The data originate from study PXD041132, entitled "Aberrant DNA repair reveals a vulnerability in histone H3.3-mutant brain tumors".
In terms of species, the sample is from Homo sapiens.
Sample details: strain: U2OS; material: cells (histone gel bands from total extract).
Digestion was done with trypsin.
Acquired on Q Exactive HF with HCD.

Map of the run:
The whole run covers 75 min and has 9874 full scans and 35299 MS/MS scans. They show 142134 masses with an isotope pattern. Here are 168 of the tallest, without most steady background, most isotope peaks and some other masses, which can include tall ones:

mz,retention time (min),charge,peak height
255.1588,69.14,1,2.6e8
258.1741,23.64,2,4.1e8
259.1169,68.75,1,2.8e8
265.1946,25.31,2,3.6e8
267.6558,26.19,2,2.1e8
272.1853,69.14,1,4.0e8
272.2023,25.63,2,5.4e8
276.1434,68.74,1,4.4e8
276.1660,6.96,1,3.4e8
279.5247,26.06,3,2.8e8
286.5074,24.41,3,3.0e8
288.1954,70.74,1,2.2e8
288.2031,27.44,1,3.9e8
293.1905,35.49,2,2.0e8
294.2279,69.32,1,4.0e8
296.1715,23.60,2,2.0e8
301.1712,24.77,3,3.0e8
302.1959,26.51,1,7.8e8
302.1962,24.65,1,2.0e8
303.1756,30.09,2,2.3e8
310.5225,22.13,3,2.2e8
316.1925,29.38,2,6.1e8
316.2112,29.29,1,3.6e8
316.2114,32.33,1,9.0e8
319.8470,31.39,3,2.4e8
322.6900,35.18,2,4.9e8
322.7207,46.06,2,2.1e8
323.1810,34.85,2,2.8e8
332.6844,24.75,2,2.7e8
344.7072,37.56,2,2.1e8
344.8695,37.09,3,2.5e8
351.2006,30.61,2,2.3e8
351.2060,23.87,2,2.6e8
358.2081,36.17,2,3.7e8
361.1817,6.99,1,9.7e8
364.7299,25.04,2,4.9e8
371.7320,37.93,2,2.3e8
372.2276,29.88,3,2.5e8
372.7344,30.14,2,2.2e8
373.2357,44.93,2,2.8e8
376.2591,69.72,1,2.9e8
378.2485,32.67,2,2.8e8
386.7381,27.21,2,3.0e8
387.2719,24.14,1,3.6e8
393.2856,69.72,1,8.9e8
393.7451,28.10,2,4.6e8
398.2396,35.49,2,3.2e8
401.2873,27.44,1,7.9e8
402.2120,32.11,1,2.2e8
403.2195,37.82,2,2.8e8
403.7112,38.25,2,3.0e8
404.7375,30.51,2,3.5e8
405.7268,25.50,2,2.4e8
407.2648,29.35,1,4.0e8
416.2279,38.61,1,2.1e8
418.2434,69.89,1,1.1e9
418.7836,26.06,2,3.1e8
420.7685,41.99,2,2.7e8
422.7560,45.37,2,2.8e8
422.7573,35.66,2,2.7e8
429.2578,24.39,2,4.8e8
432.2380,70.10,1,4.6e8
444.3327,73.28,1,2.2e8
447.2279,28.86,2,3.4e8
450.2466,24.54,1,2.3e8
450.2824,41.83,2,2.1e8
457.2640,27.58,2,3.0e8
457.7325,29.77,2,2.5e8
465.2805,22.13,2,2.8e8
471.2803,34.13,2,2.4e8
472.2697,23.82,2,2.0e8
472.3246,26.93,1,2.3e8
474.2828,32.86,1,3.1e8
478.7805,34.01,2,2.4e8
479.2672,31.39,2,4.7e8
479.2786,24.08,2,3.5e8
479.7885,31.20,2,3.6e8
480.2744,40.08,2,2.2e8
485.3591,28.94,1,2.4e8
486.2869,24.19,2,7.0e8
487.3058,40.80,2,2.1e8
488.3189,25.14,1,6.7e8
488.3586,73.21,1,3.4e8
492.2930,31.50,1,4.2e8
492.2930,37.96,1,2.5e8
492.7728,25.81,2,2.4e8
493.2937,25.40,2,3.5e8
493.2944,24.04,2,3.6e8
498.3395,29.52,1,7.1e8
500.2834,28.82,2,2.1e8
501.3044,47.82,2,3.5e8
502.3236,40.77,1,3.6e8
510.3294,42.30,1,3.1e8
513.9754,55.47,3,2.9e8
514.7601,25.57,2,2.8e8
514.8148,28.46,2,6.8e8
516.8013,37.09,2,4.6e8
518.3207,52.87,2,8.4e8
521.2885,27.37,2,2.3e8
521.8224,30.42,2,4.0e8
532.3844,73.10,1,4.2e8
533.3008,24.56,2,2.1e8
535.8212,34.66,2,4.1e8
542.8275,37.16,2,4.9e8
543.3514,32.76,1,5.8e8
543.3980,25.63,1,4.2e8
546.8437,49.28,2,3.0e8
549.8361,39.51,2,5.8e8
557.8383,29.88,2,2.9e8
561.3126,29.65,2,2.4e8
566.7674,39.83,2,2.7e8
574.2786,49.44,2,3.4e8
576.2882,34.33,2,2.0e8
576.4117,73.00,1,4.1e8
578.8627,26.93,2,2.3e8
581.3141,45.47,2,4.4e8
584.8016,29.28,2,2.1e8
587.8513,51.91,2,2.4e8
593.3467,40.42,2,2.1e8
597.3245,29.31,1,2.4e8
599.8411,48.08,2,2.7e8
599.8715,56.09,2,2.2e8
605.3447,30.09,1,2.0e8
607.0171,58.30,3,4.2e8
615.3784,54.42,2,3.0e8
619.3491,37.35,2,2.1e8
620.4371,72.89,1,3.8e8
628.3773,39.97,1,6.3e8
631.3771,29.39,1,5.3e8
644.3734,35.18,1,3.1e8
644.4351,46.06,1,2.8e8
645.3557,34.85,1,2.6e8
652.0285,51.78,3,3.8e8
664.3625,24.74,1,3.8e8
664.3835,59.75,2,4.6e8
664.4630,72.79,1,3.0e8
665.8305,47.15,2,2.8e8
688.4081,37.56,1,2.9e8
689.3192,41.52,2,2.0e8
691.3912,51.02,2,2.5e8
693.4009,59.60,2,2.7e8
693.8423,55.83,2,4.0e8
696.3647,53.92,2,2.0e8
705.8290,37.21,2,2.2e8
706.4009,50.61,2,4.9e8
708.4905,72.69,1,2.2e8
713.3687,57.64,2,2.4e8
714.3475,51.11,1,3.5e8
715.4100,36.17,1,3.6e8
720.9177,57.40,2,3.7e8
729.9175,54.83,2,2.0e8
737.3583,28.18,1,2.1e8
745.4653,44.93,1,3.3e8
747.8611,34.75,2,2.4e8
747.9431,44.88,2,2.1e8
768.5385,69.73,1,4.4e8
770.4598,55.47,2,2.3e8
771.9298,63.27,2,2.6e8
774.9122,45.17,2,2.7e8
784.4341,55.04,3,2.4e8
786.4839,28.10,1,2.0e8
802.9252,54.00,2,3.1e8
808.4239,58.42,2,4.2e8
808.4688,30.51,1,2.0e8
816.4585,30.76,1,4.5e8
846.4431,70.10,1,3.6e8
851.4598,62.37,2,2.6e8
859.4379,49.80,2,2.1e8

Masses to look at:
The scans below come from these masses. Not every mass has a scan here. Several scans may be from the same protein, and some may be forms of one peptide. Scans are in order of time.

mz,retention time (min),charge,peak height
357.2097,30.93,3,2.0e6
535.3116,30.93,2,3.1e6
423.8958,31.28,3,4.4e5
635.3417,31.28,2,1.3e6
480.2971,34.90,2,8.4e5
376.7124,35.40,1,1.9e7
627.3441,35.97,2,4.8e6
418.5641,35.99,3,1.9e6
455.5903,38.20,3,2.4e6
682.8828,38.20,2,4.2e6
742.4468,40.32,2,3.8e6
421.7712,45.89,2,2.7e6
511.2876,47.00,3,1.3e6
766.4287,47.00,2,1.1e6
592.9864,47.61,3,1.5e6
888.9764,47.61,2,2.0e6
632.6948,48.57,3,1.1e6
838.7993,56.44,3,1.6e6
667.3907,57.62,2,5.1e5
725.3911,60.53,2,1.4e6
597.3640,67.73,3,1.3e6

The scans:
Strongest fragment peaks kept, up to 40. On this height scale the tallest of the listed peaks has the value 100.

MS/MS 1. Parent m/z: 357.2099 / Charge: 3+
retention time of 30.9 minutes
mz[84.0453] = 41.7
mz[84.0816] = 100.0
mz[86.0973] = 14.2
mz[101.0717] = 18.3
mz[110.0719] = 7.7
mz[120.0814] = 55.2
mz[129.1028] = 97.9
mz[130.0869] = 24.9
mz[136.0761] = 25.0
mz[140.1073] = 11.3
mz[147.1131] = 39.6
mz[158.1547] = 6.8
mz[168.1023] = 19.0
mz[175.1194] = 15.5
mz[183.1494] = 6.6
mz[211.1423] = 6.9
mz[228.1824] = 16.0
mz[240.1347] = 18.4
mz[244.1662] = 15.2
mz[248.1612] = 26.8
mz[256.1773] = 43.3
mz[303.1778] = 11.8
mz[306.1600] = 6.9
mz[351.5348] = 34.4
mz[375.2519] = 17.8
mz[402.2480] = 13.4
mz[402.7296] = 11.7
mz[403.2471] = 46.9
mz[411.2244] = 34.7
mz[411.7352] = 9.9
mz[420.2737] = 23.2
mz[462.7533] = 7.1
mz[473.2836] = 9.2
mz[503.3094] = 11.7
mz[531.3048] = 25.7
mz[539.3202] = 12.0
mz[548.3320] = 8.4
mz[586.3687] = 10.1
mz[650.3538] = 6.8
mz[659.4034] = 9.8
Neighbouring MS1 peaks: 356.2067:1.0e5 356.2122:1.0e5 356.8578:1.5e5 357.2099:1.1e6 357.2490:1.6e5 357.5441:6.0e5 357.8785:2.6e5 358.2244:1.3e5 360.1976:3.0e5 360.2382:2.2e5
First choice: RVFQKYTK
Confidence in the match: 99%
Protein: Annexin A1 (ANXA1, P04083)
Marked peaks:
mz[84.0453] = 41.7 (immonium Q-NH3)
mz[84.0816] = 100.0 (immonium K-NH3)
mz[86.0973] = 14.2 (unassigned)
mz[101.0717] = 18.3 (immonium Q)
mz[110.0719] = 7.7 (unassigned)
mz[120.0814] = 55.2 (immonium F)
mz[129.1028] = 97.9 (y1-H2O)
mz[130.0869] = 24.9 (y1-NH3)
mz[136.0761] = 25.0 (immonium Y)
mz[140.1073] = 11.3 (unassigned)
mz[147.1131] = 39.6 (y1)
mz[158.1547] = 6.8 (unassigned)
mz[168.1023] = 19.0 (unassigned)
mz[175.1194] = 15.5 (unassigned)
mz[183.1494] = 6.6 (unassigned)
mz[211.1423] = 6.9 (unassigned)
mz[228.1824] = 16.0 (a2)
mz[240.1347] = 18.4 (unassigned)
mz[244.1662] = 15.2 (unassigned)
mz[248.1612] = 26.8 (y2)
mz[256.1773] = 43.3 (b2)
mz[303.1778] = 11.8 (unassigned)
mz[306.1600] = 6.9 (unassigned)
mz[351.5348] = 34.4 (prec-NH3³⁺)
mz[375.2519] = 17.8 (a3)
mz[402.2480] = 13.4 (unassigned)
mz[402.7296] = 11.7 (b6-H2O²⁺)
mz[403.2471] = 46.9 (b3)
mz[411.2244] = 34.7 (y3)
mz[411.7352] = 9.9 (b6²⁺)
mz[420.2737] = 23.2 (unassigned)
mz[462.7533] = 7.1 (unassigned)
mz[473.2836] = 9.2 (unassigned)
mz[503.3094] = 11.7 (a4)
mz[531.3048] = 25.7 (b4)
mz[539.3202] = 12.0 (y4)
mz[548.3320] = 8.4 (unassigned)
mz[586.3687] = 10.1 (unassigned)
mz[650.3538] = 6.8 (y5-NH3)
mz[659.4034] = 9.8 (b5)

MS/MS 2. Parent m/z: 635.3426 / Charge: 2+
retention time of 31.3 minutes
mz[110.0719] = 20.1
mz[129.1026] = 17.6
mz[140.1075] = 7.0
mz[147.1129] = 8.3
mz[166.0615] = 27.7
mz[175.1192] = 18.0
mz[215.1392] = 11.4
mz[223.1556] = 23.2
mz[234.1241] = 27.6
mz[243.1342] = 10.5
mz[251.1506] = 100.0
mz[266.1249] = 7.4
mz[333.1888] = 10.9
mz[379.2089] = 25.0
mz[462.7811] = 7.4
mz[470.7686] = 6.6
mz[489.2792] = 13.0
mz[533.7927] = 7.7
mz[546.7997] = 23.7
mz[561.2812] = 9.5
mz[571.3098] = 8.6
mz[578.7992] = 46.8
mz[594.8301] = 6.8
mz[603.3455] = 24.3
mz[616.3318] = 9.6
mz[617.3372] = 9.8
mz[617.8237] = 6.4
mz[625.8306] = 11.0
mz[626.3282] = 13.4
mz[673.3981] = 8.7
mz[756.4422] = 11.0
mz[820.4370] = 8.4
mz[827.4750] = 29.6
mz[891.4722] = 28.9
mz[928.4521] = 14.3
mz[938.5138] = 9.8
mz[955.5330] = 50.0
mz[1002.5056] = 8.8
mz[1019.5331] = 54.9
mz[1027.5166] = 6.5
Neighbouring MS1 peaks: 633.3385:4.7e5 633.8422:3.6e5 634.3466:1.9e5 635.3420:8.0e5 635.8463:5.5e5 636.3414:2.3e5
First choice: LHQAM(ox)K(prop)GVGTR
Confidence in the match: 90%
Protein: Annexin A1 (ANXA1, P04083)
Marked peaks:
mz[110.0719] = 20.1 (immonium H)
mz[129.1026] = 17.6 (unassigned)
mz[140.1075] = 7.0 (unassigned)
mz[147.1129] = 8.3 (unassigned)
mz[166.0615] = 27.7 (unassigned)
mz[175.1192] = 18.0 (y1)
mz[215.1392] = 11.4 (unassigned)
mz[223.1556] = 23.2 (a2)
mz[234.1241] = 27.6 (unassigned)
mz[243.1342] = 10.5 (unassigned)
mz[251.1506] = 100.0 (b2)
mz[266.1249] = 7.4 (internal-HQ)
mz[333.1888] = 10.9 (y3)
mz[379.2089] = 25.0 (b3)
mz[462.7811] = 7.4 (unassigned)
mz[470.7686] = 6.6 (unassigned)
mz[489.2792] = 13.0 (y5)
mz[533.7927] = 7.7 (unassigned)
mz[546.7997] = 23.7 (y10-CH4SO²⁺)
mz[561.2812] = 9.5 (unassigned)
mz[571.3098] = 8.6 (unassigned)
mz[578.7992] = 46.8 (y10²⁺)
mz[594.8301] = 6.8 (unassigned)
mz[603.3455] = 24.3 (prec-CH4SO²⁺)
mz[616.3318] = 9.6 (unassigned)
mz[617.3372] = 9.8 (unassigned)
mz[617.8237] = 6.4 (unassigned)
mz[625.8306] = 11.0 (unassigned)
mz[626.3282] = 13.4 (unassigned)
mz[673.3981] = 8.7 (y6)
mz[756.4422] = 11.0 (y7-CH4SO)
mz[820.4370] = 8.4 (y7)
mz[827.4750] = 29.6 (y8-CH4SO)
mz[891.4722] = 28.9 (y8)
mz[928.4521] = 14.3 (unassigned)
mz[938.5138] = 9.8 (unassigned)
mz[955.5330] = 50.0 (y9-CH4SO)
mz[1002.5056] = 8.8 (y9-NH3)
mz[1019.5331] = 54.9 (y9)
mz[1027.5166] = 6.5 (unassigned)

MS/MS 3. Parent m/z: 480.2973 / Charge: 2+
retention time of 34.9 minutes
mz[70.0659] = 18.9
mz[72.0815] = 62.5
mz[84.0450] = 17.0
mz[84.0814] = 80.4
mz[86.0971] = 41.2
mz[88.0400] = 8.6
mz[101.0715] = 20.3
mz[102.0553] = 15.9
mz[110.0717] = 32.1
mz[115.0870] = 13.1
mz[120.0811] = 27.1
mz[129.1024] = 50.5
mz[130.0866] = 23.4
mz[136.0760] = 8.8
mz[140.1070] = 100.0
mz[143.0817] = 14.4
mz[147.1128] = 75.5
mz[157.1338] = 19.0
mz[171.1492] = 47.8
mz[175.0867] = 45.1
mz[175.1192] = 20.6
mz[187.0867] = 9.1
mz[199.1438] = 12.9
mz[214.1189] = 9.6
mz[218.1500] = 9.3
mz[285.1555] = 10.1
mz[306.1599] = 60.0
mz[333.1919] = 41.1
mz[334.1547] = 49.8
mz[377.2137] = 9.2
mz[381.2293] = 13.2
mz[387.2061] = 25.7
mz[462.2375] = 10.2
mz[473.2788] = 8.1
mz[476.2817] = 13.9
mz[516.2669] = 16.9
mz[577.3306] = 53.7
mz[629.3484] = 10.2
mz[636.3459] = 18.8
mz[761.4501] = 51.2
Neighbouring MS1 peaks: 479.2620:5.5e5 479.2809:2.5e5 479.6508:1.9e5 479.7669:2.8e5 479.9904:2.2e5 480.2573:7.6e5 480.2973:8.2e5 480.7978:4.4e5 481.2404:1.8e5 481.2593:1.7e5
First choice: VVK(prop)TVTTR
Confidence in the match: 90%
Protein: Catenin delta-1 (CTNND1, O60716)
Marked peaks:
mz[70.0659] = 18.9 (unassigned)
mz[72.0815] = 62.5 (immonium V)
mz[84.0450] = 17.0 (unassigned)
mz[84.0814] = 80.4 (unassigned)
mz[86.0971] = 41.2 (unassigned)
mz[88.0400] = 8.6 (unassigned)
mz[101.0715] = 20.3 (unassigned)
mz[102.0553] = 15.9 (unassigned)
mz[110.0717] = 32.1 (unassigned)
mz[115.0870] = 13.1 (unassigned)
mz[120.0811] = 27.1 (unassigned)
mz[129.1024] = 50.5 (unassigned)
mz[130.0866] = 23.4 (unassigned)
mz[136.0760] = 8.8 (unassigned)
mz[140.1070] = 100.0 (unassigned)
mz[143.0817] = 14.4 (unassigned)
mz[147.1128] = 75.5 (unassigned)
mz[157.1338] = 19.0 (unassigned)
mz[171.1492] = 47.8 (a2)
mz[175.0867] = 45.1 (unassigned)
mz[175.1192] = 20.6 (y1)
mz[187.0867] = 9.1 (unassigned)
mz[199.1438] = 12.9 (b2)
mz[214.1189] = 9.6 (unassigned)
mz[218.1500] = 9.3 (unassigned)
mz[285.1555] = 10.1 (unassigned)
mz[306.1599] = 60.0 (unassigned)
mz[333.1919] = 41.1 (unassigned)
mz[334.1547] = 49.8 (unassigned)
mz[377.2137] = 9.2 (y3)
mz[381.2293] = 13.2 (y6²⁺)
mz[387.2061] = 25.7 (unassigned)
mz[462.2375] = 10.2 (unassigned)
mz[473.2788] = 8.1 (unassigned)
mz[476.2817] = 13.9 (y4)
mz[516.2669] = 16.9 (unassigned)
mz[577.3306] = 53.7 (y5)
mz[629.3484] = 10.2 (unassigned)
mz[636.3459] = 18.8 (unassigned)
mz[761.4501] = 51.2 (y6)

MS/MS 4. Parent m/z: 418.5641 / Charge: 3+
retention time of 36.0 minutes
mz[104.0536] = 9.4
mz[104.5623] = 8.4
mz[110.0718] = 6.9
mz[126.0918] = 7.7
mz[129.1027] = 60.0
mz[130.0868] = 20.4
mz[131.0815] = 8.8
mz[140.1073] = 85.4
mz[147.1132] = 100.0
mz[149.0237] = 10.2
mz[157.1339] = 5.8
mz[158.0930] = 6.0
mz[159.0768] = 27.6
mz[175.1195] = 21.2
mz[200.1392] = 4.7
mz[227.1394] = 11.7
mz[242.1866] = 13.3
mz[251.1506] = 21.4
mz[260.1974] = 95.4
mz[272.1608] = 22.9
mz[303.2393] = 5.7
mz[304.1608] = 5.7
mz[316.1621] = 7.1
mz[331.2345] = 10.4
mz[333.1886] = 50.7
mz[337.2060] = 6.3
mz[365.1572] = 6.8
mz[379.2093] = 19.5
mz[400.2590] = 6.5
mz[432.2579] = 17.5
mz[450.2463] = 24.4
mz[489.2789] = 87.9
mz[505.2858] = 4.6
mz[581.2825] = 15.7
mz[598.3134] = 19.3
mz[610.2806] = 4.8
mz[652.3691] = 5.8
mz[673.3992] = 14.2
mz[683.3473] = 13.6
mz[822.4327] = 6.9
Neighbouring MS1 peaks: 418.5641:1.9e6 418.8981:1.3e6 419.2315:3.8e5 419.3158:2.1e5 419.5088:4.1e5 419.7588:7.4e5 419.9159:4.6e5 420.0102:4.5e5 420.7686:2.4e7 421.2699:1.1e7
Compared with scan 2, the neutral mass is about 16.00 Da lighter. Recurring here: scan 2's b2, b3, y1, y3, y5 and y6.
First choice: LHQAMK(prop)GVGTR
Confidence in the match: 90%
Protein: Annexin A1 (ANXA1, P04083)
Marked peaks:
mz[104.0536] = 9.4 (immonium M)
mz[104.5623] = 8.4 (unassigned)
mz[110.0718] = 6.9 (immonium H)
mz[126.0918] = 7.7 (unassigned)
mz[129.1027] = 60.0 (unassigned)
mz[130.0868] = 20.4 (unassigned)
mz[131.0815] = 8.8 (unassigned)
mz[140.1073] = 85.4 (unassigned)
mz[147.1132] = 100.0 (unassigned)
mz[149.0237] = 10.2 (unassigned)
mz[157.1339] = 5.8 (unassigned)
mz[158.0930] = 6.0 (y1-NH3)
mz[159.0768] = 27.6 (unassigned)
mz[175.1195] = 21.2 (y1)
mz[200.1392] = 4.7 (unassigned)
mz[227.1394] = 11.7 (unassigned)
mz[242.1866] = 13.3 (unassigned)
mz[251.1506] = 21.4 (b2)
mz[260.1974] = 95.4 (unassigned)
mz[272.1608] = 22.9 (unassigned)
mz[303.2393] = 5.7 (unassigned)
mz[304.1608] = 5.7 (unassigned)
mz[316.1621] = 7.1 (y3-NH3)
mz[331.2345] = 10.4 (unassigned)
mz[333.1886] = 50.7 (y3)
mz[337.2060] = 6.3 (y6²⁺)
mz[365.1572] = 6.8 (unassigned)
mz[379.2093] = 19.5 (b3)
mz[400.2590] = 6.5 (unassigned)
mz[432.2579] = 17.5 (y4)
mz[450.2463] = 24.4 (b4)
mz[489.2789] = 87.9 (y5)
mz[505.2858] = 4.6 (unassigned)
mz[581.2825] = 15.7 (b5)
mz[598.3134] = 19.3 (unassigned)
mz[610.2806] = 4.8 (unassigned)
mz[652.3691] = 5.8 (unassigned)
mz[673.3992] = 14.2 (y6)
mz[683.3473] = 13.6 (unassigned)
mz[822.4327] = 6.9 (b7)

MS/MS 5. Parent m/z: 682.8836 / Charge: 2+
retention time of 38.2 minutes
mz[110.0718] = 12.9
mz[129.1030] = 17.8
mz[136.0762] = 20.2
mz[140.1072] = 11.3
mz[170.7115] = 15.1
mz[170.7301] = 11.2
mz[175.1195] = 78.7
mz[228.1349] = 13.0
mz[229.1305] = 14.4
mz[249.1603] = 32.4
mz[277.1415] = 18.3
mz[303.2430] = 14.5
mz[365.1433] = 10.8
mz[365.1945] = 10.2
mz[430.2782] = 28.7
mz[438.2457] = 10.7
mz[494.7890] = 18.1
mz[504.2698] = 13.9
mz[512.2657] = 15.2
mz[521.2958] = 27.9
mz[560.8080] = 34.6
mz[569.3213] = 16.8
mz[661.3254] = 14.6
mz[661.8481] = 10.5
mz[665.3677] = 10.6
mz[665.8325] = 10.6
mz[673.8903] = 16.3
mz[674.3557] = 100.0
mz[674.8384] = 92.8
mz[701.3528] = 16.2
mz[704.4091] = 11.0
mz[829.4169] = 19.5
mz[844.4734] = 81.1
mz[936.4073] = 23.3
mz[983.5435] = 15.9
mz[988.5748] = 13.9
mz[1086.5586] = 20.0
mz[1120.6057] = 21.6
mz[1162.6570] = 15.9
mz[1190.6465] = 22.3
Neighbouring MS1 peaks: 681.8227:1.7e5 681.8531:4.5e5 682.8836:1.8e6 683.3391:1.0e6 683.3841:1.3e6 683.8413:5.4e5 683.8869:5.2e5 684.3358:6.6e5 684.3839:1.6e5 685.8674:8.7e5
First choice: VQHRPSGLIMAR
Confidence in the match: 99%
Protein: Dual specificity mitogen-activated protein kinase kinase 2 (MAP2K2, P36507)
Marked peaks:
mz[110.0718] = 12.9 (immonium H)
mz[129.1030] = 17.8 (unassigned)
mz[136.0762] = 20.2 (unassigned)
mz[140.1072] = 11.3 (unassigned)
mz[170.7115] = 15.1 (unassigned)
mz[170.7301] = 11.2 (unassigned)
mz[175.1195] = 78.7 (y1)
mz[228.1349] = 13.0 (b2)
mz[229.1305] = 14.4 (y2-NH3)
mz[249.1603] = 32.4 (unassigned)
mz[277.1415] = 18.3 (unassigned)
mz[303.2430] = 14.5 (unassigned)
mz[365.1433] = 10.8 (unassigned)
mz[365.1945] = 10.2 (b3)
mz[430.2782] = 28.7 (unassigned)
mz[438.2457] = 10.7 (b8²⁺)
mz[494.7890] = 18.1 (b9²⁺)
mz[504.2698] = 13.9 (b4-NH3)
mz[512.2657] = 15.2 (unassigned)
mz[521.2958] = 27.9 (b4)
mz[560.8080] = 34.6 (y10-NH3²⁺)
mz[569.3213] = 16.8 (y10²⁺)
mz[661.3254] = 14.6 (unassigned)
mz[661.8481] = 10.5 (unassigned)
mz[665.3677] = 10.6 (unassigned)
mz[665.8325] = 10.6 (unassigned)
mz[673.8903] = 16.3 (unassigned)
mz[674.3557] = 100.0 (unassigned)
mz[674.8384] = 92.8 (unassigned)
mz[701.3528] = 16.2 (unassigned)
mz[704.4091] = 11.0 (unassigned)
mz[829.4169] = 19.5 (unassigned)
mz[844.4734] = 81.1 (y8)
mz[936.4073] = 23.3 (unassigned)
mz[983.5435] = 15.9 (y9-NH3)
mz[988.5748] = 13.9 (b9)
mz[1086.5586] = 20.0 (unassigned)
mz[1120.6057] = 21.6 (y10-NH3)
mz[1162.6570] = 15.9 (a11)
mz[1190.6465] = 22.3 (b11)

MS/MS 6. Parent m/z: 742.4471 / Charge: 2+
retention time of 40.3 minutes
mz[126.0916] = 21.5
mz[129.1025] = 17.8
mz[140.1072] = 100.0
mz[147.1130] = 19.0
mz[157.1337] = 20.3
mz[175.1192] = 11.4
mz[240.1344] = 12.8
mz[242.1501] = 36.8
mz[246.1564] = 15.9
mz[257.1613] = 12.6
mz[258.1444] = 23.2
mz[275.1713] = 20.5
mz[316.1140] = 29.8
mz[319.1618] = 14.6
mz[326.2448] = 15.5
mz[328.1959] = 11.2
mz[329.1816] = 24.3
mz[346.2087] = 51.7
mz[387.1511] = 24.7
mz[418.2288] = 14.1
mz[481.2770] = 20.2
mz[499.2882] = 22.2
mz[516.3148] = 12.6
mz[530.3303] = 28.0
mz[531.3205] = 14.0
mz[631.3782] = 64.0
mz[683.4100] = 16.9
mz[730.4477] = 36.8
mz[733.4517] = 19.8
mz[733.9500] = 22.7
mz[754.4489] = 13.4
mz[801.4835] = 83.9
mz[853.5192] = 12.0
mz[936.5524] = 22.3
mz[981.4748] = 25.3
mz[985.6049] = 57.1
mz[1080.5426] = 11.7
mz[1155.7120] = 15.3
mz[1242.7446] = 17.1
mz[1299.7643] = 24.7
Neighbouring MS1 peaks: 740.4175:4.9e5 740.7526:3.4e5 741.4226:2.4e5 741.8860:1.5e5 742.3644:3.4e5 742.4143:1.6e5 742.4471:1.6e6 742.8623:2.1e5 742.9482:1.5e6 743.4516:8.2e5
First choice: LTQGVAITLGK(prop)AQK
Confidence in the match: 25%
Close rivals: LTQGAVITLGK(prop)AQK 10%
Two adjacent residues could be the other way round.
Marked peaks (best match):
mz[126.0916] = 21.5 (unassigned)
mz[129.1025] = 17.8 (y1-H2O)
mz[140.1072] = 100.0 (unassigned)
mz[147.1130] = 19.0 (y1)
mz[157.1337] = 20.3 (unassigned)
mz[175.1192] = 11.4 (unassigned)
mz[240.1344] = 12.8 (unassigned)
mz[242.1501] = 36.8 (unassigned)
mz[246.1564] = 15.9 (unassigned)
mz[257.1613] = 12.6 (y2-H2O)
mz[258.1444] = 23.2 (y2-NH3)
mz[275.1713] = 20.5 (y2)
mz[316.1140] = 29.8 (unassigned)
mz[319.1618] = 14.6 (unassigned)
mz[326.2448] = 15.5 (unassigned)
mz[328.1959] = 11.2 (y3-H2O)
mz[329.1816] = 24.3 (y3-NH3)
mz[346.2087] = 51.7 (y3)
mz[387.1511] = 24.7 (unassigned)
mz[418.2288] = 14.1 (unassigned)
mz[481.2770] = 20.2 (b5-H2O)
mz[499.2882] = 22.2 (b5)
mz[516.3148] = 12.6 (unassigned)
mz[530.3303] = 28.0 (y4)
mz[531.3205] = 14.0 (unassigned)
mz[631.3782] = 64.0 (unassigned)
mz[683.4100] = 16.9 (b7)
mz[730.4477] = 36.8 (unassigned)
mz[733.4517] = 19.8 (unassigned)
mz[733.9500] = 22.7 (unassigned)
mz[754.4489] = 13.4 (unassigned)
mz[801.4835] = 83.9 (y7)
mz[853.5192] = 12.0 (unassigned)
mz[936.5524] = 22.3 (b10-H2O)
mz[981.4748] = 25.3 (unassigned)
mz[985.6049] = 57.1 (y9)
mz[1080.5426] = 11.7 (unassigned)
mz[1155.7120] = 15.3 (unassigned)
mz[1242.7446] = 17.1 (unassigned)
mz[1299.7643] = 24.7 (unassigned)

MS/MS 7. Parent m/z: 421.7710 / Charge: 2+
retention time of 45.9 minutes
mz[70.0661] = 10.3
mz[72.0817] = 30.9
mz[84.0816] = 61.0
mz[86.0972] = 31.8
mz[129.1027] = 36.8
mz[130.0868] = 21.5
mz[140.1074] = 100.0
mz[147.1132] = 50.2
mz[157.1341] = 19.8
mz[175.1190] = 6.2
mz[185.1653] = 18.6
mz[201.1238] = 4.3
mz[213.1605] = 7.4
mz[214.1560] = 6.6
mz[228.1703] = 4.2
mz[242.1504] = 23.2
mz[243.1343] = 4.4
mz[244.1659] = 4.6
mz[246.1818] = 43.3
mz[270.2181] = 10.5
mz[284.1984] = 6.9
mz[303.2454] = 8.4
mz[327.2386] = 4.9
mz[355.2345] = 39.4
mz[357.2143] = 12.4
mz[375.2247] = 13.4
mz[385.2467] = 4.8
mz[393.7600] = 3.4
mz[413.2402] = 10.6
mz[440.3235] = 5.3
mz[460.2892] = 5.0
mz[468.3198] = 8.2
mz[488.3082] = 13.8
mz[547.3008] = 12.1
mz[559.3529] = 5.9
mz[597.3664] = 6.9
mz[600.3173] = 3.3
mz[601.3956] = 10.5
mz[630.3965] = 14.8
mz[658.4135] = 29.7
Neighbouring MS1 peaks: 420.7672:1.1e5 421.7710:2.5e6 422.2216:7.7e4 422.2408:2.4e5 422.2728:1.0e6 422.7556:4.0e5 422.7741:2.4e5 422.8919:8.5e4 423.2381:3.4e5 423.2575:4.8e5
First choice: K(prop)GLIEVK
Confidence in the match: 70%
Close rivals: (prop)-KGLIEVK 20%
Too few site-determining ions to place the modification firmly.
Protein: Acetyl-CoA acetyltransferase, cytosolic (ACAT2, Q9BWD1)
Marked peaks (best match):
mz[70.0661] = 10.3 (unassigned)
mz[72.0817] = 30.9 (immonium V)
mz[84.0816] = 61.0 (immonium K-NH3)
mz[86.0972] = 31.8 (immonium L/I)
mz[129.1027] = 36.8 (y1-H2O)
mz[130.0868] = 21.5 (y1-NH3)
mz[140.1074] = 100.0 (unassigned)
mz[147.1132] = 50.2 (y1)
mz[157.1341] = 19.8 (a1)
mz[175.1190] = 6.2 (unassigned)
mz[185.1653] = 18.6 (unassigned)
mz[201.1238] = 4.3 (unassigned)
mz[213.1605] = 7.4 (unassigned)
mz[214.1560] = 6.6 (a2)
mz[228.1703] = 4.2 (y2-H2O)
mz[242.1504] = 23.2 (b2)
mz[243.1343] = 4.4 (internal-IE)
mz[244.1659] = 4.6 (unassigned)
mz[246.1818] = 43.3 (y2)
mz[270.2181] = 10.5 (unassigned)
mz[284.1984] = 6.9 (internal-GLI)
mz[303.2454] = 8.4 (unassigned)
mz[327.2386] = 4.9 (a3)
mz[355.2345] = 39.4 (b3)
mz[357.2143] = 12.4 (y3-H2O)
mz[375.2247] = 13.4 (y3)
mz[385.2467] = 4.8 (unassigned)
mz[393.7600] = 3.4 (unassigned)
mz[413.2402] = 10.6 (internal-GLIE)
mz[440.3235] = 5.3 (a4)
mz[460.2892] = 5.0 (unassigned)
mz[468.3198] = 8.2 (b4)
mz[488.3082] = 13.8 (y4)
mz[547.3008] = 12.1 (unassigned)
mz[559.3529] = 5.9 (unassigned)
mz[597.3664] = 6.9 (b5)
mz[600.3173] = 3.3 (unassigned)
mz[601.3956] = 10.5 (y5)
mz[630.3965] = 14.8 (unassigned)
mz[658.4135] = 29.7 (y6)

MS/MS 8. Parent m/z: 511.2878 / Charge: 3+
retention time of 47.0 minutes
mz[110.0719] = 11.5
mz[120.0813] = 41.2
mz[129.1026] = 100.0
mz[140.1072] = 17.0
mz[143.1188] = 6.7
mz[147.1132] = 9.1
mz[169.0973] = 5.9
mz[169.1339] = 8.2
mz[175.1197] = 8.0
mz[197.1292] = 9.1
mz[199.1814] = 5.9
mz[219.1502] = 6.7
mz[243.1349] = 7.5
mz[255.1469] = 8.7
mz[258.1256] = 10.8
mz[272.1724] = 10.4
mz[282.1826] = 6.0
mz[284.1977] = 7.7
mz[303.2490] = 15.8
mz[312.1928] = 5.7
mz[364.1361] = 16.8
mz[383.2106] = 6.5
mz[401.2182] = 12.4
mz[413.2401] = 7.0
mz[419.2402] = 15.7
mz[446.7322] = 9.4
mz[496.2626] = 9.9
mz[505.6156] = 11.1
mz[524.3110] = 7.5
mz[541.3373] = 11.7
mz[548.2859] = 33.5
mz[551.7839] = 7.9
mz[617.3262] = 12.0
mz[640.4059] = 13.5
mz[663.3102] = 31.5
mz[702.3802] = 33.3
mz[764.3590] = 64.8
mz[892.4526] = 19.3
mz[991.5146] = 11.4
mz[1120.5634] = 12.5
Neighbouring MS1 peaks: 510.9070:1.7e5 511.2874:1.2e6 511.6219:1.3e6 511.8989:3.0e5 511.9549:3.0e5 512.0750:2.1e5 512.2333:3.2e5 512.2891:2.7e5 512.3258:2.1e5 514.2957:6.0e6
First choice: KGLIEVKTDEFPR
Confidence in the match: 99%
Protein: Acetyl-CoA acetyltransferase, cytosolic (ACAT2, Q9BWD1)
Marked peaks:
mz[110.0719] = 11.5 (unassigned)
mz[120.0813] = 41.2 (immonium F)
mz[129.1026] = 100.0 (unassigned)
mz[140.1072] = 17.0 (unassigned)
mz[143.1188] = 6.7 (unassigned)
mz[147.1132] = 9.1 (unassigned)
mz[169.0973] = 5.9 (b2-NH3)
mz[169.1339] = 8.2 (unassigned)
mz[175.1197] = 8.0 (y1)
mz[197.1292] = 9.1 (unassigned)
mz[199.1814] = 5.9 (unassigned)
mz[219.1502] = 6.7 (unassigned)
mz[243.1349] = 7.5 (internal-IE)
mz[255.1469] = 8.7 (y2-NH3)
mz[258.1256] = 10.8 (unassigned)
mz[272.1724] = 10.4 (y2)
mz[282.1826] = 6.0 (b3-NH3)
mz[284.1977] = 7.7 (internal-GLI)
mz[303.2490] = 15.8 (unassigned)
mz[312.1928] = 5.7 (b6-NH3²⁺)
mz[364.1361] = 16.8 (unassigned)
mz[383.2106] = 6.5 (unassigned)
mz[401.2182] = 12.4 (unassigned)
mz[413.2401] = 7.0 (internal-GLIE)
mz[419.2402] = 15.7 (y3)
mz[446.7322] = 9.4 (y7²⁺)
mz[496.2626] = 9.9 (y8²⁺)
mz[505.6156] = 11.1 (prec-NH3³⁺)
mz[524.3110] = 7.5 (b5-NH3)
mz[541.3373] = 11.7 (b5)
mz[548.2859] = 33.5 (y4)
mz[551.7839] = 7.9 (y9-H2O²⁺)
mz[617.3262] = 12.0 (y10²⁺)
mz[640.4059] = 13.5 (b6)
mz[663.3102] = 31.5 (y5)
mz[702.3802] = 33.3 (y12²⁺)
mz[764.3590] = 64.8 (y6)
mz[892.4526] = 19.3 (y7)
mz[991.5146] = 11.4 (y8)
mz[1120.5634] = 12.5 (y9)

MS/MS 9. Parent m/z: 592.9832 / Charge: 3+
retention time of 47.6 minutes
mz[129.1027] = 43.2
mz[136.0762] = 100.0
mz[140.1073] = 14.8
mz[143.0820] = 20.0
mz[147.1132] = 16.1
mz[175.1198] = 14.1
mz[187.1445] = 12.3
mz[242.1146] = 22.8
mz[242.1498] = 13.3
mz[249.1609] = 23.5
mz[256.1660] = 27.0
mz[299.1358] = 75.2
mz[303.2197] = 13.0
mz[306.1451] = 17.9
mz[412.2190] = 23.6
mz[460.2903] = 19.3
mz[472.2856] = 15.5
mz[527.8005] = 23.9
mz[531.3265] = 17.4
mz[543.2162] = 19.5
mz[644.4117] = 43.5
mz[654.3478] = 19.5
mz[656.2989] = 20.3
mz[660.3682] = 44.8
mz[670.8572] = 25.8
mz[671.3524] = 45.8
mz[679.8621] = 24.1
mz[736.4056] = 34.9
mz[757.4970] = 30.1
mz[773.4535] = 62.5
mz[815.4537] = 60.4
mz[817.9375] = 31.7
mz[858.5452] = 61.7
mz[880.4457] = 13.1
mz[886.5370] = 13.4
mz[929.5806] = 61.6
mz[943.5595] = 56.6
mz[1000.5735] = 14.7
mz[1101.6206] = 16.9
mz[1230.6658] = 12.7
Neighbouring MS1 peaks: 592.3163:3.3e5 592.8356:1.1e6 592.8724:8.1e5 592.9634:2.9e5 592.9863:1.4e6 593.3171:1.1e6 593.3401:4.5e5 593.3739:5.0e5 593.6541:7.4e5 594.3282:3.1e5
First choice: AAYLQETGKPLDETLK
Confidence in the match: 99%
Protein: Annexin A1 (ANXA1, P04083)
Marked peaks:
mz[129.1027] = 43.2 (y1-H2O)
mz[136.0762] = 100.0 (immonium Y)
mz[140.1073] = 14.8 (unassigned)
mz[143.0820] = 20.0 (b2)
mz[147.1132] = 16.1 (y1)
mz[175.1198] = 14.1 (unassigned)
mz[187.1445] = 12.3 (unassigned)
mz[242.1146] = 22.8 (unassigned)
mz[242.1498] = 13.3 (internal-LQ)
mz[249.1609] = 23.5 (unassigned)
mz[256.1660] = 27.0 (unassigned)
mz[299.1358] = 75.2 (unassigned)
mz[303.2197] = 13.0 (unassigned)
mz[306.1451] = 17.9 (b3)
mz[412.2190] = 23.6 (unassigned)
mz[460.2903] = 19.3 (unassigned)
mz[472.2856] = 15.5 (unassigned)
mz[527.8005] = 23.9 (unassigned)
mz[531.3265] = 17.4 (unassigned)
mz[543.2162] = 19.5 (unassigned)
mz[644.4117] = 43.5 (unassigned)
mz[654.3478] = 19.5 (unassigned)
mz[656.2989] = 20.3 (unassigned)
mz[660.3682] = 44.8 (unassigned)
mz[670.8572] = 25.8 (y12-H2O²⁺)
mz[671.3524] = 45.8 (y12-NH3²⁺)
mz[679.8621] = 24.1 (y12²⁺)
mz[736.4056] = 34.9 (y13²⁺)
mz[757.4970] = 30.1 (unassigned)
mz[773.4535] = 62.5 (unassigned)
mz[815.4537] = 60.4 (y7)
mz[817.9375] = 31.7 (y14²⁺)
mz[858.5452] = 61.7 (unassigned)
mz[880.4457] = 13.1 (unassigned)
mz[886.5370] = 13.4 (unassigned)
mz[929.5806] = 61.6 (unassigned)
mz[943.5595] = 56.6 (y8)
mz[1000.5735] = 14.7 (y9)
mz[1101.6206] = 16.9 (y10)
mz[1230.6658] = 12.7 (y11)

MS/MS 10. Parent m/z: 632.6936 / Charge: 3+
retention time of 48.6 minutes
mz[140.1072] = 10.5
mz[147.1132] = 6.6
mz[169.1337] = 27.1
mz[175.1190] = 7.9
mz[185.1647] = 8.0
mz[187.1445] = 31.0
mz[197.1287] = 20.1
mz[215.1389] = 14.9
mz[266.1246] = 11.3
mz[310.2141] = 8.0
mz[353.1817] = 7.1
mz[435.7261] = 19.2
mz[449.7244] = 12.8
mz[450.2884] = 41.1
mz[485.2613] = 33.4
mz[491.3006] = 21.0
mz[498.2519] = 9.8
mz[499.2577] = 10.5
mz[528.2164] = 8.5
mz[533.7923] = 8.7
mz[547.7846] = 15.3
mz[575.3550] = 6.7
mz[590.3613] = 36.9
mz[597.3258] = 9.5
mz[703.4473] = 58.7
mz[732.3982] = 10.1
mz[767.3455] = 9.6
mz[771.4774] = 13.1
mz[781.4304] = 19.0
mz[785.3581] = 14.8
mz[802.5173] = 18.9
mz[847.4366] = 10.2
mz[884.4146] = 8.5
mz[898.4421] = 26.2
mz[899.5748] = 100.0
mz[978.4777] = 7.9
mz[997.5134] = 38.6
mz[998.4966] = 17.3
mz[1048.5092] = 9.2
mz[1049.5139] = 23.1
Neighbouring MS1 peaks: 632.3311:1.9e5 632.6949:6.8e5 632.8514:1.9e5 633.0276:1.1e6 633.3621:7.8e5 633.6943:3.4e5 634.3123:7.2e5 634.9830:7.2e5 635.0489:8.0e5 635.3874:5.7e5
First choice: AGHFDKEIVPVLVSTRK
Confidence in the match: 99%
Protein: Acetyl-CoA acetyltransferase, cytosolic (ACAT2, Q9BWD1)
Marked peaks:
mz[140.1072] = 10.5 (unassigned)
mz[147.1132] = 6.6 (y1)
mz[169.1337] = 27.1 (internal-VP-CO)
mz[175.1190] = 7.9 (unassigned)
mz[185.1647] = 8.0 (unassigned)
mz[187.1445] = 31.0 (unassigned)
mz[197.1287] = 20.1 (internal-VP)
mz[215.1389] = 14.9 (unassigned)
mz[266.1246] = 11.3 (b3)
mz[310.2141] = 8.0 (internal-IVP)
mz[353.1817] = 7.1 (unassigned)
mz[435.7261] = 19.2 (unassigned)
mz[449.7244] = 12.8 (b8²⁺)
mz[450.2884] = 41.1 (y8²⁺)
mz[485.2613] = 33.4 (unassigned)
mz[491.3006] = 21.0 (y4)
mz[498.2519] = 9.8 (unassigned)
mz[499.2577] = 10.5 (b9²⁺)
mz[528.2164] = 8.5 (b5)
mz[533.7923] = 8.7 (unassigned)
mz[547.7846] = 15.3 (b10²⁺)
mz[575.3550] = 6.7 (unassigned)
mz[590.3613] = 36.9 (y5)
mz[597.3258] = 9.5 (b11²⁺)
mz[703.4473] = 58.7 (y6)
mz[732.3982] = 10.1 (unassigned)
mz[767.3455] = 9.6 (b7-H2O)
mz[771.4774] = 13.1 (unassigned)
mz[781.4304] = 19.0 (unassigned)
mz[785.3581] = 14.8 (b7)
mz[802.5173] = 18.9 (y7)
mz[847.4366] = 10.2 (unassigned)
mz[884.4146] = 8.5 (unassigned)
mz[898.4421] = 26.2 (b8)
mz[899.5748] = 100.0 (y8)
mz[978.4777] = 7.9 (unassigned)
mz[997.5134] = 38.6 (b9)
mz[998.4966] = 17.3 (unassigned)
mz[1048.5092] = 9.2 (unassigned)
mz[1049.5139] = 23.1 (unassigned)

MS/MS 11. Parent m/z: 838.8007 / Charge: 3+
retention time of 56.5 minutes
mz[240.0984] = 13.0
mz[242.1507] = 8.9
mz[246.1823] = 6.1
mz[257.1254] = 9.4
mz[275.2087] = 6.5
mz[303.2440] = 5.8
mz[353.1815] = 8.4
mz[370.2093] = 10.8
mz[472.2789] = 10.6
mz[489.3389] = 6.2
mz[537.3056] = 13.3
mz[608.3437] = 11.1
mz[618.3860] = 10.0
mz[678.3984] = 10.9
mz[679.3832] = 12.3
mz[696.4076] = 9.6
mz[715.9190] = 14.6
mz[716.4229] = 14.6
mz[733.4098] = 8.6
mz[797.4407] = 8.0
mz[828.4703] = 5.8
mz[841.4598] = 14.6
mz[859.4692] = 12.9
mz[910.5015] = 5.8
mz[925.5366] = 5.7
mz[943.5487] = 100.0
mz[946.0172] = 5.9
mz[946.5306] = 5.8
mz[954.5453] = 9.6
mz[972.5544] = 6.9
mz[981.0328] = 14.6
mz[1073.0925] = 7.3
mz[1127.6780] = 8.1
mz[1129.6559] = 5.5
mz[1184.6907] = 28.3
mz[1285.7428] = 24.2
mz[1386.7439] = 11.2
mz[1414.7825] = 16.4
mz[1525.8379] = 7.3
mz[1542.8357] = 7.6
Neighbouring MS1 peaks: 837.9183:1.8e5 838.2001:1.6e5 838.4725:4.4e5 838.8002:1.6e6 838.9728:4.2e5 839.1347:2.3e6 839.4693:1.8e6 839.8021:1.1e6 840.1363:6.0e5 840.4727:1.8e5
First choice: QQIK(prop)AAYLQETGK(prop)PLDETLKK
Confidence in the match: 90%
Protein: Annexin A1 (ANXA1, P04083)
Marked peaks:
mz[240.0984] = 13.0 (b2-NH3)
mz[242.1507] = 8.9 (internal-QI)
mz[246.1823] = 6.1 (unassigned)
mz[257.1254] = 9.4 (b2)
mz[275.2087] = 6.5 (y2)
mz[303.2440] = 5.8 (unassigned)
mz[353.1815] = 8.4 (b3-NH3)
mz[370.2093] = 10.8 (b3)
mz[472.2789] = 10.6 (y8²⁺)
mz[489.3389] = 6.2 (y4)
mz[537.3056] = 13.3 (b4-NH3)
mz[608.3437] = 11.1 (b5-NH3)
mz[618.3860] = 10.0 (y5)
mz[678.3984] = 10.9 (b6-H2O)
mz[679.3832] = 12.3 (b6-NH3)
mz[696.4076] = 9.6 (b6)
mz[715.9190] = 14.6 (unassigned)
mz[716.4229] = 14.6 (unassigned)
mz[733.4098] = 8.6 (y6)
mz[797.4407] = 8.0 (unassigned)
mz[828.4703] = 5.8 (y14²⁺)
mz[841.4598] = 14.6 (b7-H2O)
mz[859.4692] = 12.9 (b7)
mz[910.5015] = 5.8 (unassigned)
mz[925.5366] = 5.7 (y8-H2O)
mz[943.5487] = 100.0 (y8)
mz[946.0172] = 5.9 (unassigned)
mz[946.5306] = 5.8 (unassigned)
mz[954.5453] = 9.6 (b8-H2O)
mz[972.5544] = 6.9 (b8)
mz[981.0328] = 14.6 (y17²⁺)
mz[1073.0925] = 7.3 (y18²⁺)
mz[1127.6780] = 8.1 (y9)
mz[1129.6559] = 5.5 (unassigned)
mz[1184.6907] = 28.3 (y10)
mz[1285.7428] = 24.2 (y11)
mz[1386.7439] = 11.2 (unassigned)
mz[1414.7825] = 16.4 (y12)
mz[1525.8379] = 7.3 (unassigned)
mz[1542.8357] = 7.6 (y13)

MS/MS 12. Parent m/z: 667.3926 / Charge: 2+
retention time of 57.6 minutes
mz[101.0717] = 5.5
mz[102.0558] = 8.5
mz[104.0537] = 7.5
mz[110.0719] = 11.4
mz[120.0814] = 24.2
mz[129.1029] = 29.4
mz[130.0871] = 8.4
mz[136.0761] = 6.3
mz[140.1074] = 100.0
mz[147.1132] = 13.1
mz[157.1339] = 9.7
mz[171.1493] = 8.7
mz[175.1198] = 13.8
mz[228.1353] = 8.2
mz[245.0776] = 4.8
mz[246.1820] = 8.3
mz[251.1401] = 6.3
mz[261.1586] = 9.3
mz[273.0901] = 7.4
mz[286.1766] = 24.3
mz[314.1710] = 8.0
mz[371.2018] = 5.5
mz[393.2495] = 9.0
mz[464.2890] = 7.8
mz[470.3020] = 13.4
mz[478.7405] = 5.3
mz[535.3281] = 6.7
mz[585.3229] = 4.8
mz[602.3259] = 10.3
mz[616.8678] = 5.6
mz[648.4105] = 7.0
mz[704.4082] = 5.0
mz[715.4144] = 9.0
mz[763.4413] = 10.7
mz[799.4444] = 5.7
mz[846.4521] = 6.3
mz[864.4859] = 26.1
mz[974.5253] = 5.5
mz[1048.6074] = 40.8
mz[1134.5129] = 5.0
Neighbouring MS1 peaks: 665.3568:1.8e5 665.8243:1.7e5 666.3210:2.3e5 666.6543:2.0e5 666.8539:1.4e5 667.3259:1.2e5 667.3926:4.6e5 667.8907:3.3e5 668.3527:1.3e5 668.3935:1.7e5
First choice: TK(prop)K(prop)TDIAAFVK
Confidence in the match: 90%
Protein: Dual specificity mitogen-activated protein kinase kinase 3 (MAP2K3, P46734)
Marked peaks:
mz[101.0717] = 5.5 (unassigned)
mz[102.0558] = 8.5 (unassigned)
mz[104.0537] = 7.5 (unassigned)
mz[110.0719] = 11.4 (unassigned)
mz[120.0814] = 24.2 (immonium F)
mz[129.1029] = 29.4 (y1-H2O)
mz[130.0871] = 8.4 (y1-NH3)
mz[136.0761] = 6.3 (unassigned)
mz[140.1074] = 100.0 (unassigned)
mz[147.1132] = 13.1 (y1)
mz[157.1339] = 9.7 (unassigned)
mz[171.1493] = 8.7 (unassigned)
mz[175.1198] = 13.8 (unassigned)
mz[228.1353] = 8.2 (unassigned)
mz[245.0776] = 4.8 (unassigned)
mz[246.1820] = 8.3 (y2)
mz[251.1401] = 6.3 (unassigned)
mz[261.1586] = 9.3 (unassigned)
mz[273.0901] = 7.4 (unassigned)
mz[286.1766] = 24.3 (b2)
mz[314.1710] = 8.0 (unassigned)
mz[371.2018] = 5.5 (unassigned)
mz[393.2495] = 9.0 (y3)
mz[464.2890] = 7.8 (y4)
mz[470.3020] = 13.4 (b3)
mz[478.7405] = 5.3 (unassigned)
mz[535.3281] = 6.7 (y5)
mz[585.3229] = 4.8 (internal-K(prop)K(prop)TD)
mz[602.3259] = 10.3 (unassigned)
mz[616.8678] = 5.6 (y10²⁺)
mz[648.4105] = 7.0 (y6)
mz[704.4082] = 5.0 (unassigned)
mz[715.4144] = 9.0 (unassigned)
mz[763.4413] = 10.7 (y7)
mz[799.4444] = 5.7 (unassigned)
mz[846.4521] = 6.3 (unassigned)
mz[864.4859] = 26.1 (y8)
mz[974.5253] = 5.5 (unassigned)
mz[1048.6074] = 40.8 (y9)
mz[1134.5129] = 5.0 (unassigned)

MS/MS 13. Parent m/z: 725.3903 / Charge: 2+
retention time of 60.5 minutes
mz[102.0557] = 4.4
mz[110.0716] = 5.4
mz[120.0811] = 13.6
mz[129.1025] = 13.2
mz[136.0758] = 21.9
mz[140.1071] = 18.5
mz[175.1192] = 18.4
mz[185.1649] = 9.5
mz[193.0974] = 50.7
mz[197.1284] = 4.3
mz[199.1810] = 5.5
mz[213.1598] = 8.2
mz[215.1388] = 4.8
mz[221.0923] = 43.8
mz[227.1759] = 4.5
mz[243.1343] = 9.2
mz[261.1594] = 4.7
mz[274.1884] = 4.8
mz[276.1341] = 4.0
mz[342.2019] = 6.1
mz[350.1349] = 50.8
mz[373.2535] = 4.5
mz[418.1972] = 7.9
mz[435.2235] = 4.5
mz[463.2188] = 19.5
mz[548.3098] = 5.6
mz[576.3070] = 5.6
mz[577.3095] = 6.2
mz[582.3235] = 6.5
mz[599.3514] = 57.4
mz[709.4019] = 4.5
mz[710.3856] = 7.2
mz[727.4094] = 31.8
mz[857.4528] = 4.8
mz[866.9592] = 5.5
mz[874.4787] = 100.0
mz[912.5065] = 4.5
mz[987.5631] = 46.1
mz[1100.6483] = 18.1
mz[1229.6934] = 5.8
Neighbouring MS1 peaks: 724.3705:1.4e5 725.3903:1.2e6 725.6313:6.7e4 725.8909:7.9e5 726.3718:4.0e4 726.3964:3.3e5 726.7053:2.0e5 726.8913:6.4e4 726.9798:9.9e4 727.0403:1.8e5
First choice: GYELLFQPEVVR
Confidence in the match: 99%
Protein: Catenin delta-1 (CTNND1, O60716)
Marked peaks:
mz[102.0557] = 4.4 (immonium E)
mz[110.0716] = 5.4 (unassigned)
mz[120.0811] = 13.6 (immonium F)
mz[129.1025] = 13.2 (unassigned)
mz[136.0758] = 21.9 (immonium Y)
mz[140.1071] = 18.5 (unassigned)
mz[175.1192] = 18.4 (y1)
mz[185.1649] = 9.5 (unassigned)
mz[193.0974] = 50.7 (a2)
mz[197.1284] = 4.3 (unassigned)
mz[199.1810] = 5.5 (internal-LL-CO)
mz[213.1598] = 8.2 (unassigned)
mz[215.1388] = 4.8 (internal-EL-CO)
mz[221.0923] = 43.8 (b2)
mz[227.1759] = 4.5 (internal-LL)
mz[243.1343] = 9.2 (internal-EL)
mz[261.1594] = 4.7 (internal-LF)
mz[274.1884] = 4.8 (y2)
mz[276.1341] = 4.0 (internal-FQ)
mz[342.2019] = 6.1 (unassigned)
mz[350.1349] = 50.8 (b3)
mz[373.2535] = 4.5 (y3)
mz[418.1972] = 7.9 (unassigned)
mz[435.2235] = 4.5 (a4)
mz[463.2188] = 19.5 (b4)
mz[548.3098] = 5.6 (a5)
mz[576.3070] = 5.6 (b5)
mz[577.3095] = 6.2 (unassigned)
mz[582.3235] = 6.5 (y5-NH3)
mz[599.3514] = 57.4 (y5)
mz[709.4019] = 4.5 (y6-H2O)
mz[710.3856] = 7.2 (y6-NH3)
mz[727.4094] = 31.8 (y6)
mz[857.4528] = 4.8 (y7-NH3)
mz[866.9592] = 5.5 (unassigned)
mz[874.4787] = 100.0 (y7)
mz[912.5065] = 4.5 (unassigned)
mz[987.5631] = 46.1 (y8)
mz[1100.6483] = 18.1 (y9)
mz[1229.6934] = 5.8 (y10)

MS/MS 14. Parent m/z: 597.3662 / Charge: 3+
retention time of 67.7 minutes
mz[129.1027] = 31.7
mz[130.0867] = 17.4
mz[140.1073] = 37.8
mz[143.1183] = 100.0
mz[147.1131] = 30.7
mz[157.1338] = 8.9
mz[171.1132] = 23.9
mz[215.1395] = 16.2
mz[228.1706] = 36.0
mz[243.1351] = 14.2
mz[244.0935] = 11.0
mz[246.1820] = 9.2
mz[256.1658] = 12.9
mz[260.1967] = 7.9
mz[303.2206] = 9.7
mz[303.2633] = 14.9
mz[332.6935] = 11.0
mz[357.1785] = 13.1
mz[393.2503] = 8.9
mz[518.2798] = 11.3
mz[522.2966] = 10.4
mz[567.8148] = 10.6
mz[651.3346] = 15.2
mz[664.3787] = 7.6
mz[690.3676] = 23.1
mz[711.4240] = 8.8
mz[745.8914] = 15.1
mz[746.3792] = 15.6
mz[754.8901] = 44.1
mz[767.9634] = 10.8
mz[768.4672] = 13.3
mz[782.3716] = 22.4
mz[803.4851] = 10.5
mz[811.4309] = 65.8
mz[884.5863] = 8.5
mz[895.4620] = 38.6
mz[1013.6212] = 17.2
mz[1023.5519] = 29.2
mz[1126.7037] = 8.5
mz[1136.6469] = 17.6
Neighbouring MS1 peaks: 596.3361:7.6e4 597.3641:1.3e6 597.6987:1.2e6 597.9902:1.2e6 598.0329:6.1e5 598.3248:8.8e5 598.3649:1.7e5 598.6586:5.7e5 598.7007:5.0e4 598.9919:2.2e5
First choice: K(prop)ALTGHLEEVVLALLK
Confidence in the match: 80%
Close rivals: (prop)-KALTGHLEEVVLALLK 5%
Too few site-determining ions to place the modification firmly.
Protein: Annexin A1 (ANXA1, P04083)
Marked peaks (best match):
mz[129.1027] = 31.7 (y1-H2O)
mz[130.0867] = 17.4 (y1-NH3)
mz[140.1073] = 37.8 (unassigned)
mz[143.1183] = 100.0 (unassigned)
mz[147.1131] = 30.7 (y1)
mz[157.1338] = 8.9 (a1)
mz[171.1132] = 23.9 (unassigned)
mz[215.1395] = 16.2 (unassigned)
mz[228.1706] = 36.0 (a2)
mz[243.1351] = 14.2 (unassigned)
mz[244.0935] = 11.0 (unassigned)
mz[246.1820] = 9.2 (unassigned)
mz[256.1658] = 12.9 (b2)
mz[260.1967] = 7.9 (y2)
mz[303.2206] = 9.7 (unassigned)
mz[303.2633] = 14.9 (unassigned)
mz[332.6935] = 11.0 (b6²⁺)
mz[357.1785] = 13.1 (unassigned)
mz[393.2503] = 8.9 (unassigned)
mz[518.2798] = 11.3 (b9²⁺)
mz[522.2966] = 10.4 (unassigned)
mz[567.8148] = 10.6 (b10²⁺)
mz[651.3346] = 15.2 (unassigned)
mz[664.3787] = 7.6 (b6)
mz[690.3676] = 23.1 (unassigned)
mz[711.4240] = 8.8 (y13²⁺)
mz[745.8914] = 15.1 (unassigned)
mz[746.3792] = 15.6 (unassigned)
mz[754.8901] = 44.1 (unassigned)
mz[767.9634] = 10.8 (y14²⁺)
mz[768.4672] = 13.3 (y14²⁺ iso1)
mz[782.3716] = 22.4 (unassigned)
mz[803.4851] = 10.5 (y15²⁺)
mz[811.4309] = 65.8 (unassigned)
mz[884.5863] = 8.5 (y8)
mz[895.4620] = 38.6 (unassigned)
mz[1013.6212] = 17.2 (y9)
mz[1023.5519] = 29.2 (unassigned)
mz[1126.7037] = 8.5 (y10)
mz[1136.6469] = 17.6 (unassigned)

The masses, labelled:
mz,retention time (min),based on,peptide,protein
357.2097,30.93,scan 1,RVFQKYTK,ANXA1
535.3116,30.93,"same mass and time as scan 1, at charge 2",RVFQKYTK,ANXA1
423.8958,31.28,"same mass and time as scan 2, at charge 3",LHQAM(ox)K(prop)GVGTR,ANXA1
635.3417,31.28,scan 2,LHQAM(ox)K(prop)GVGTR,ANXA1
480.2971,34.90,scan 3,VVK(prop)TVTTR,CTNND1
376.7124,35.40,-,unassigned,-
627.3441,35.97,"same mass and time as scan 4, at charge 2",LHQAMK(prop)GVGTR,ANXA1
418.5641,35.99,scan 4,LHQAMK(prop)GVGTR,ANXA1
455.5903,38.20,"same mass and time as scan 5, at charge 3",VQHRPSGLIMAR,MAP2K2
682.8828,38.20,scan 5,VQHRPSGLIMAR,MAP2K2
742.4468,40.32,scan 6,LTQGVAITLGK(prop)AQK (only a guess),-
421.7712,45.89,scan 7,K(prop)GLIEVK (site uncertain),ACAT2
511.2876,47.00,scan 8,KGLIEVKTDEFPR,ACAT2
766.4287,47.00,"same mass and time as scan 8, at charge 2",KGLIEVKTDEFPR,ACAT2
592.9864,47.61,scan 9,AAYLQETGKPLDETLK,ANXA1
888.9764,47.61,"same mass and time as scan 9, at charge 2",AAYLQETGKPLDETLK,ANXA1
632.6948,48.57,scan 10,AGHFDKEIVPVLVSTRK,ACAT2
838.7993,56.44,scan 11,QQIK(prop)AAYLQETGK(prop)PLDETLKK,ANXA1
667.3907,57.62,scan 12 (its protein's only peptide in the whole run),TK(prop)K(prop)TDIAAFVK,MAP2K3 (rests on one peptide)
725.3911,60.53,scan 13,GYELLFQPEVVR,CTNND1
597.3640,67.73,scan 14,K(prop)ALTGHLEEVVLALLK (site uncertain),ANXA1

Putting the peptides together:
- Scans 1, 2, 4, 9, 11 and 14: 5 peptides of Annexin A1 (ANXA1, P04083). These scans cover residues 78-113, 235-242 and 282-292 of its 346 residues.
- Scans 3 and 13: 2 peptides of Catenin delta-1 (CTNND1, O60716). These scans cover residues 144-151 and 655-666 of its 968 residues.
- Scans 7, 8 and 10: 3 peptides of Acetyl-CoA acetyltransferase, cytosolic (ACAT2, Q9BWD1). These scans cover residues 195-223 of its 397 residues.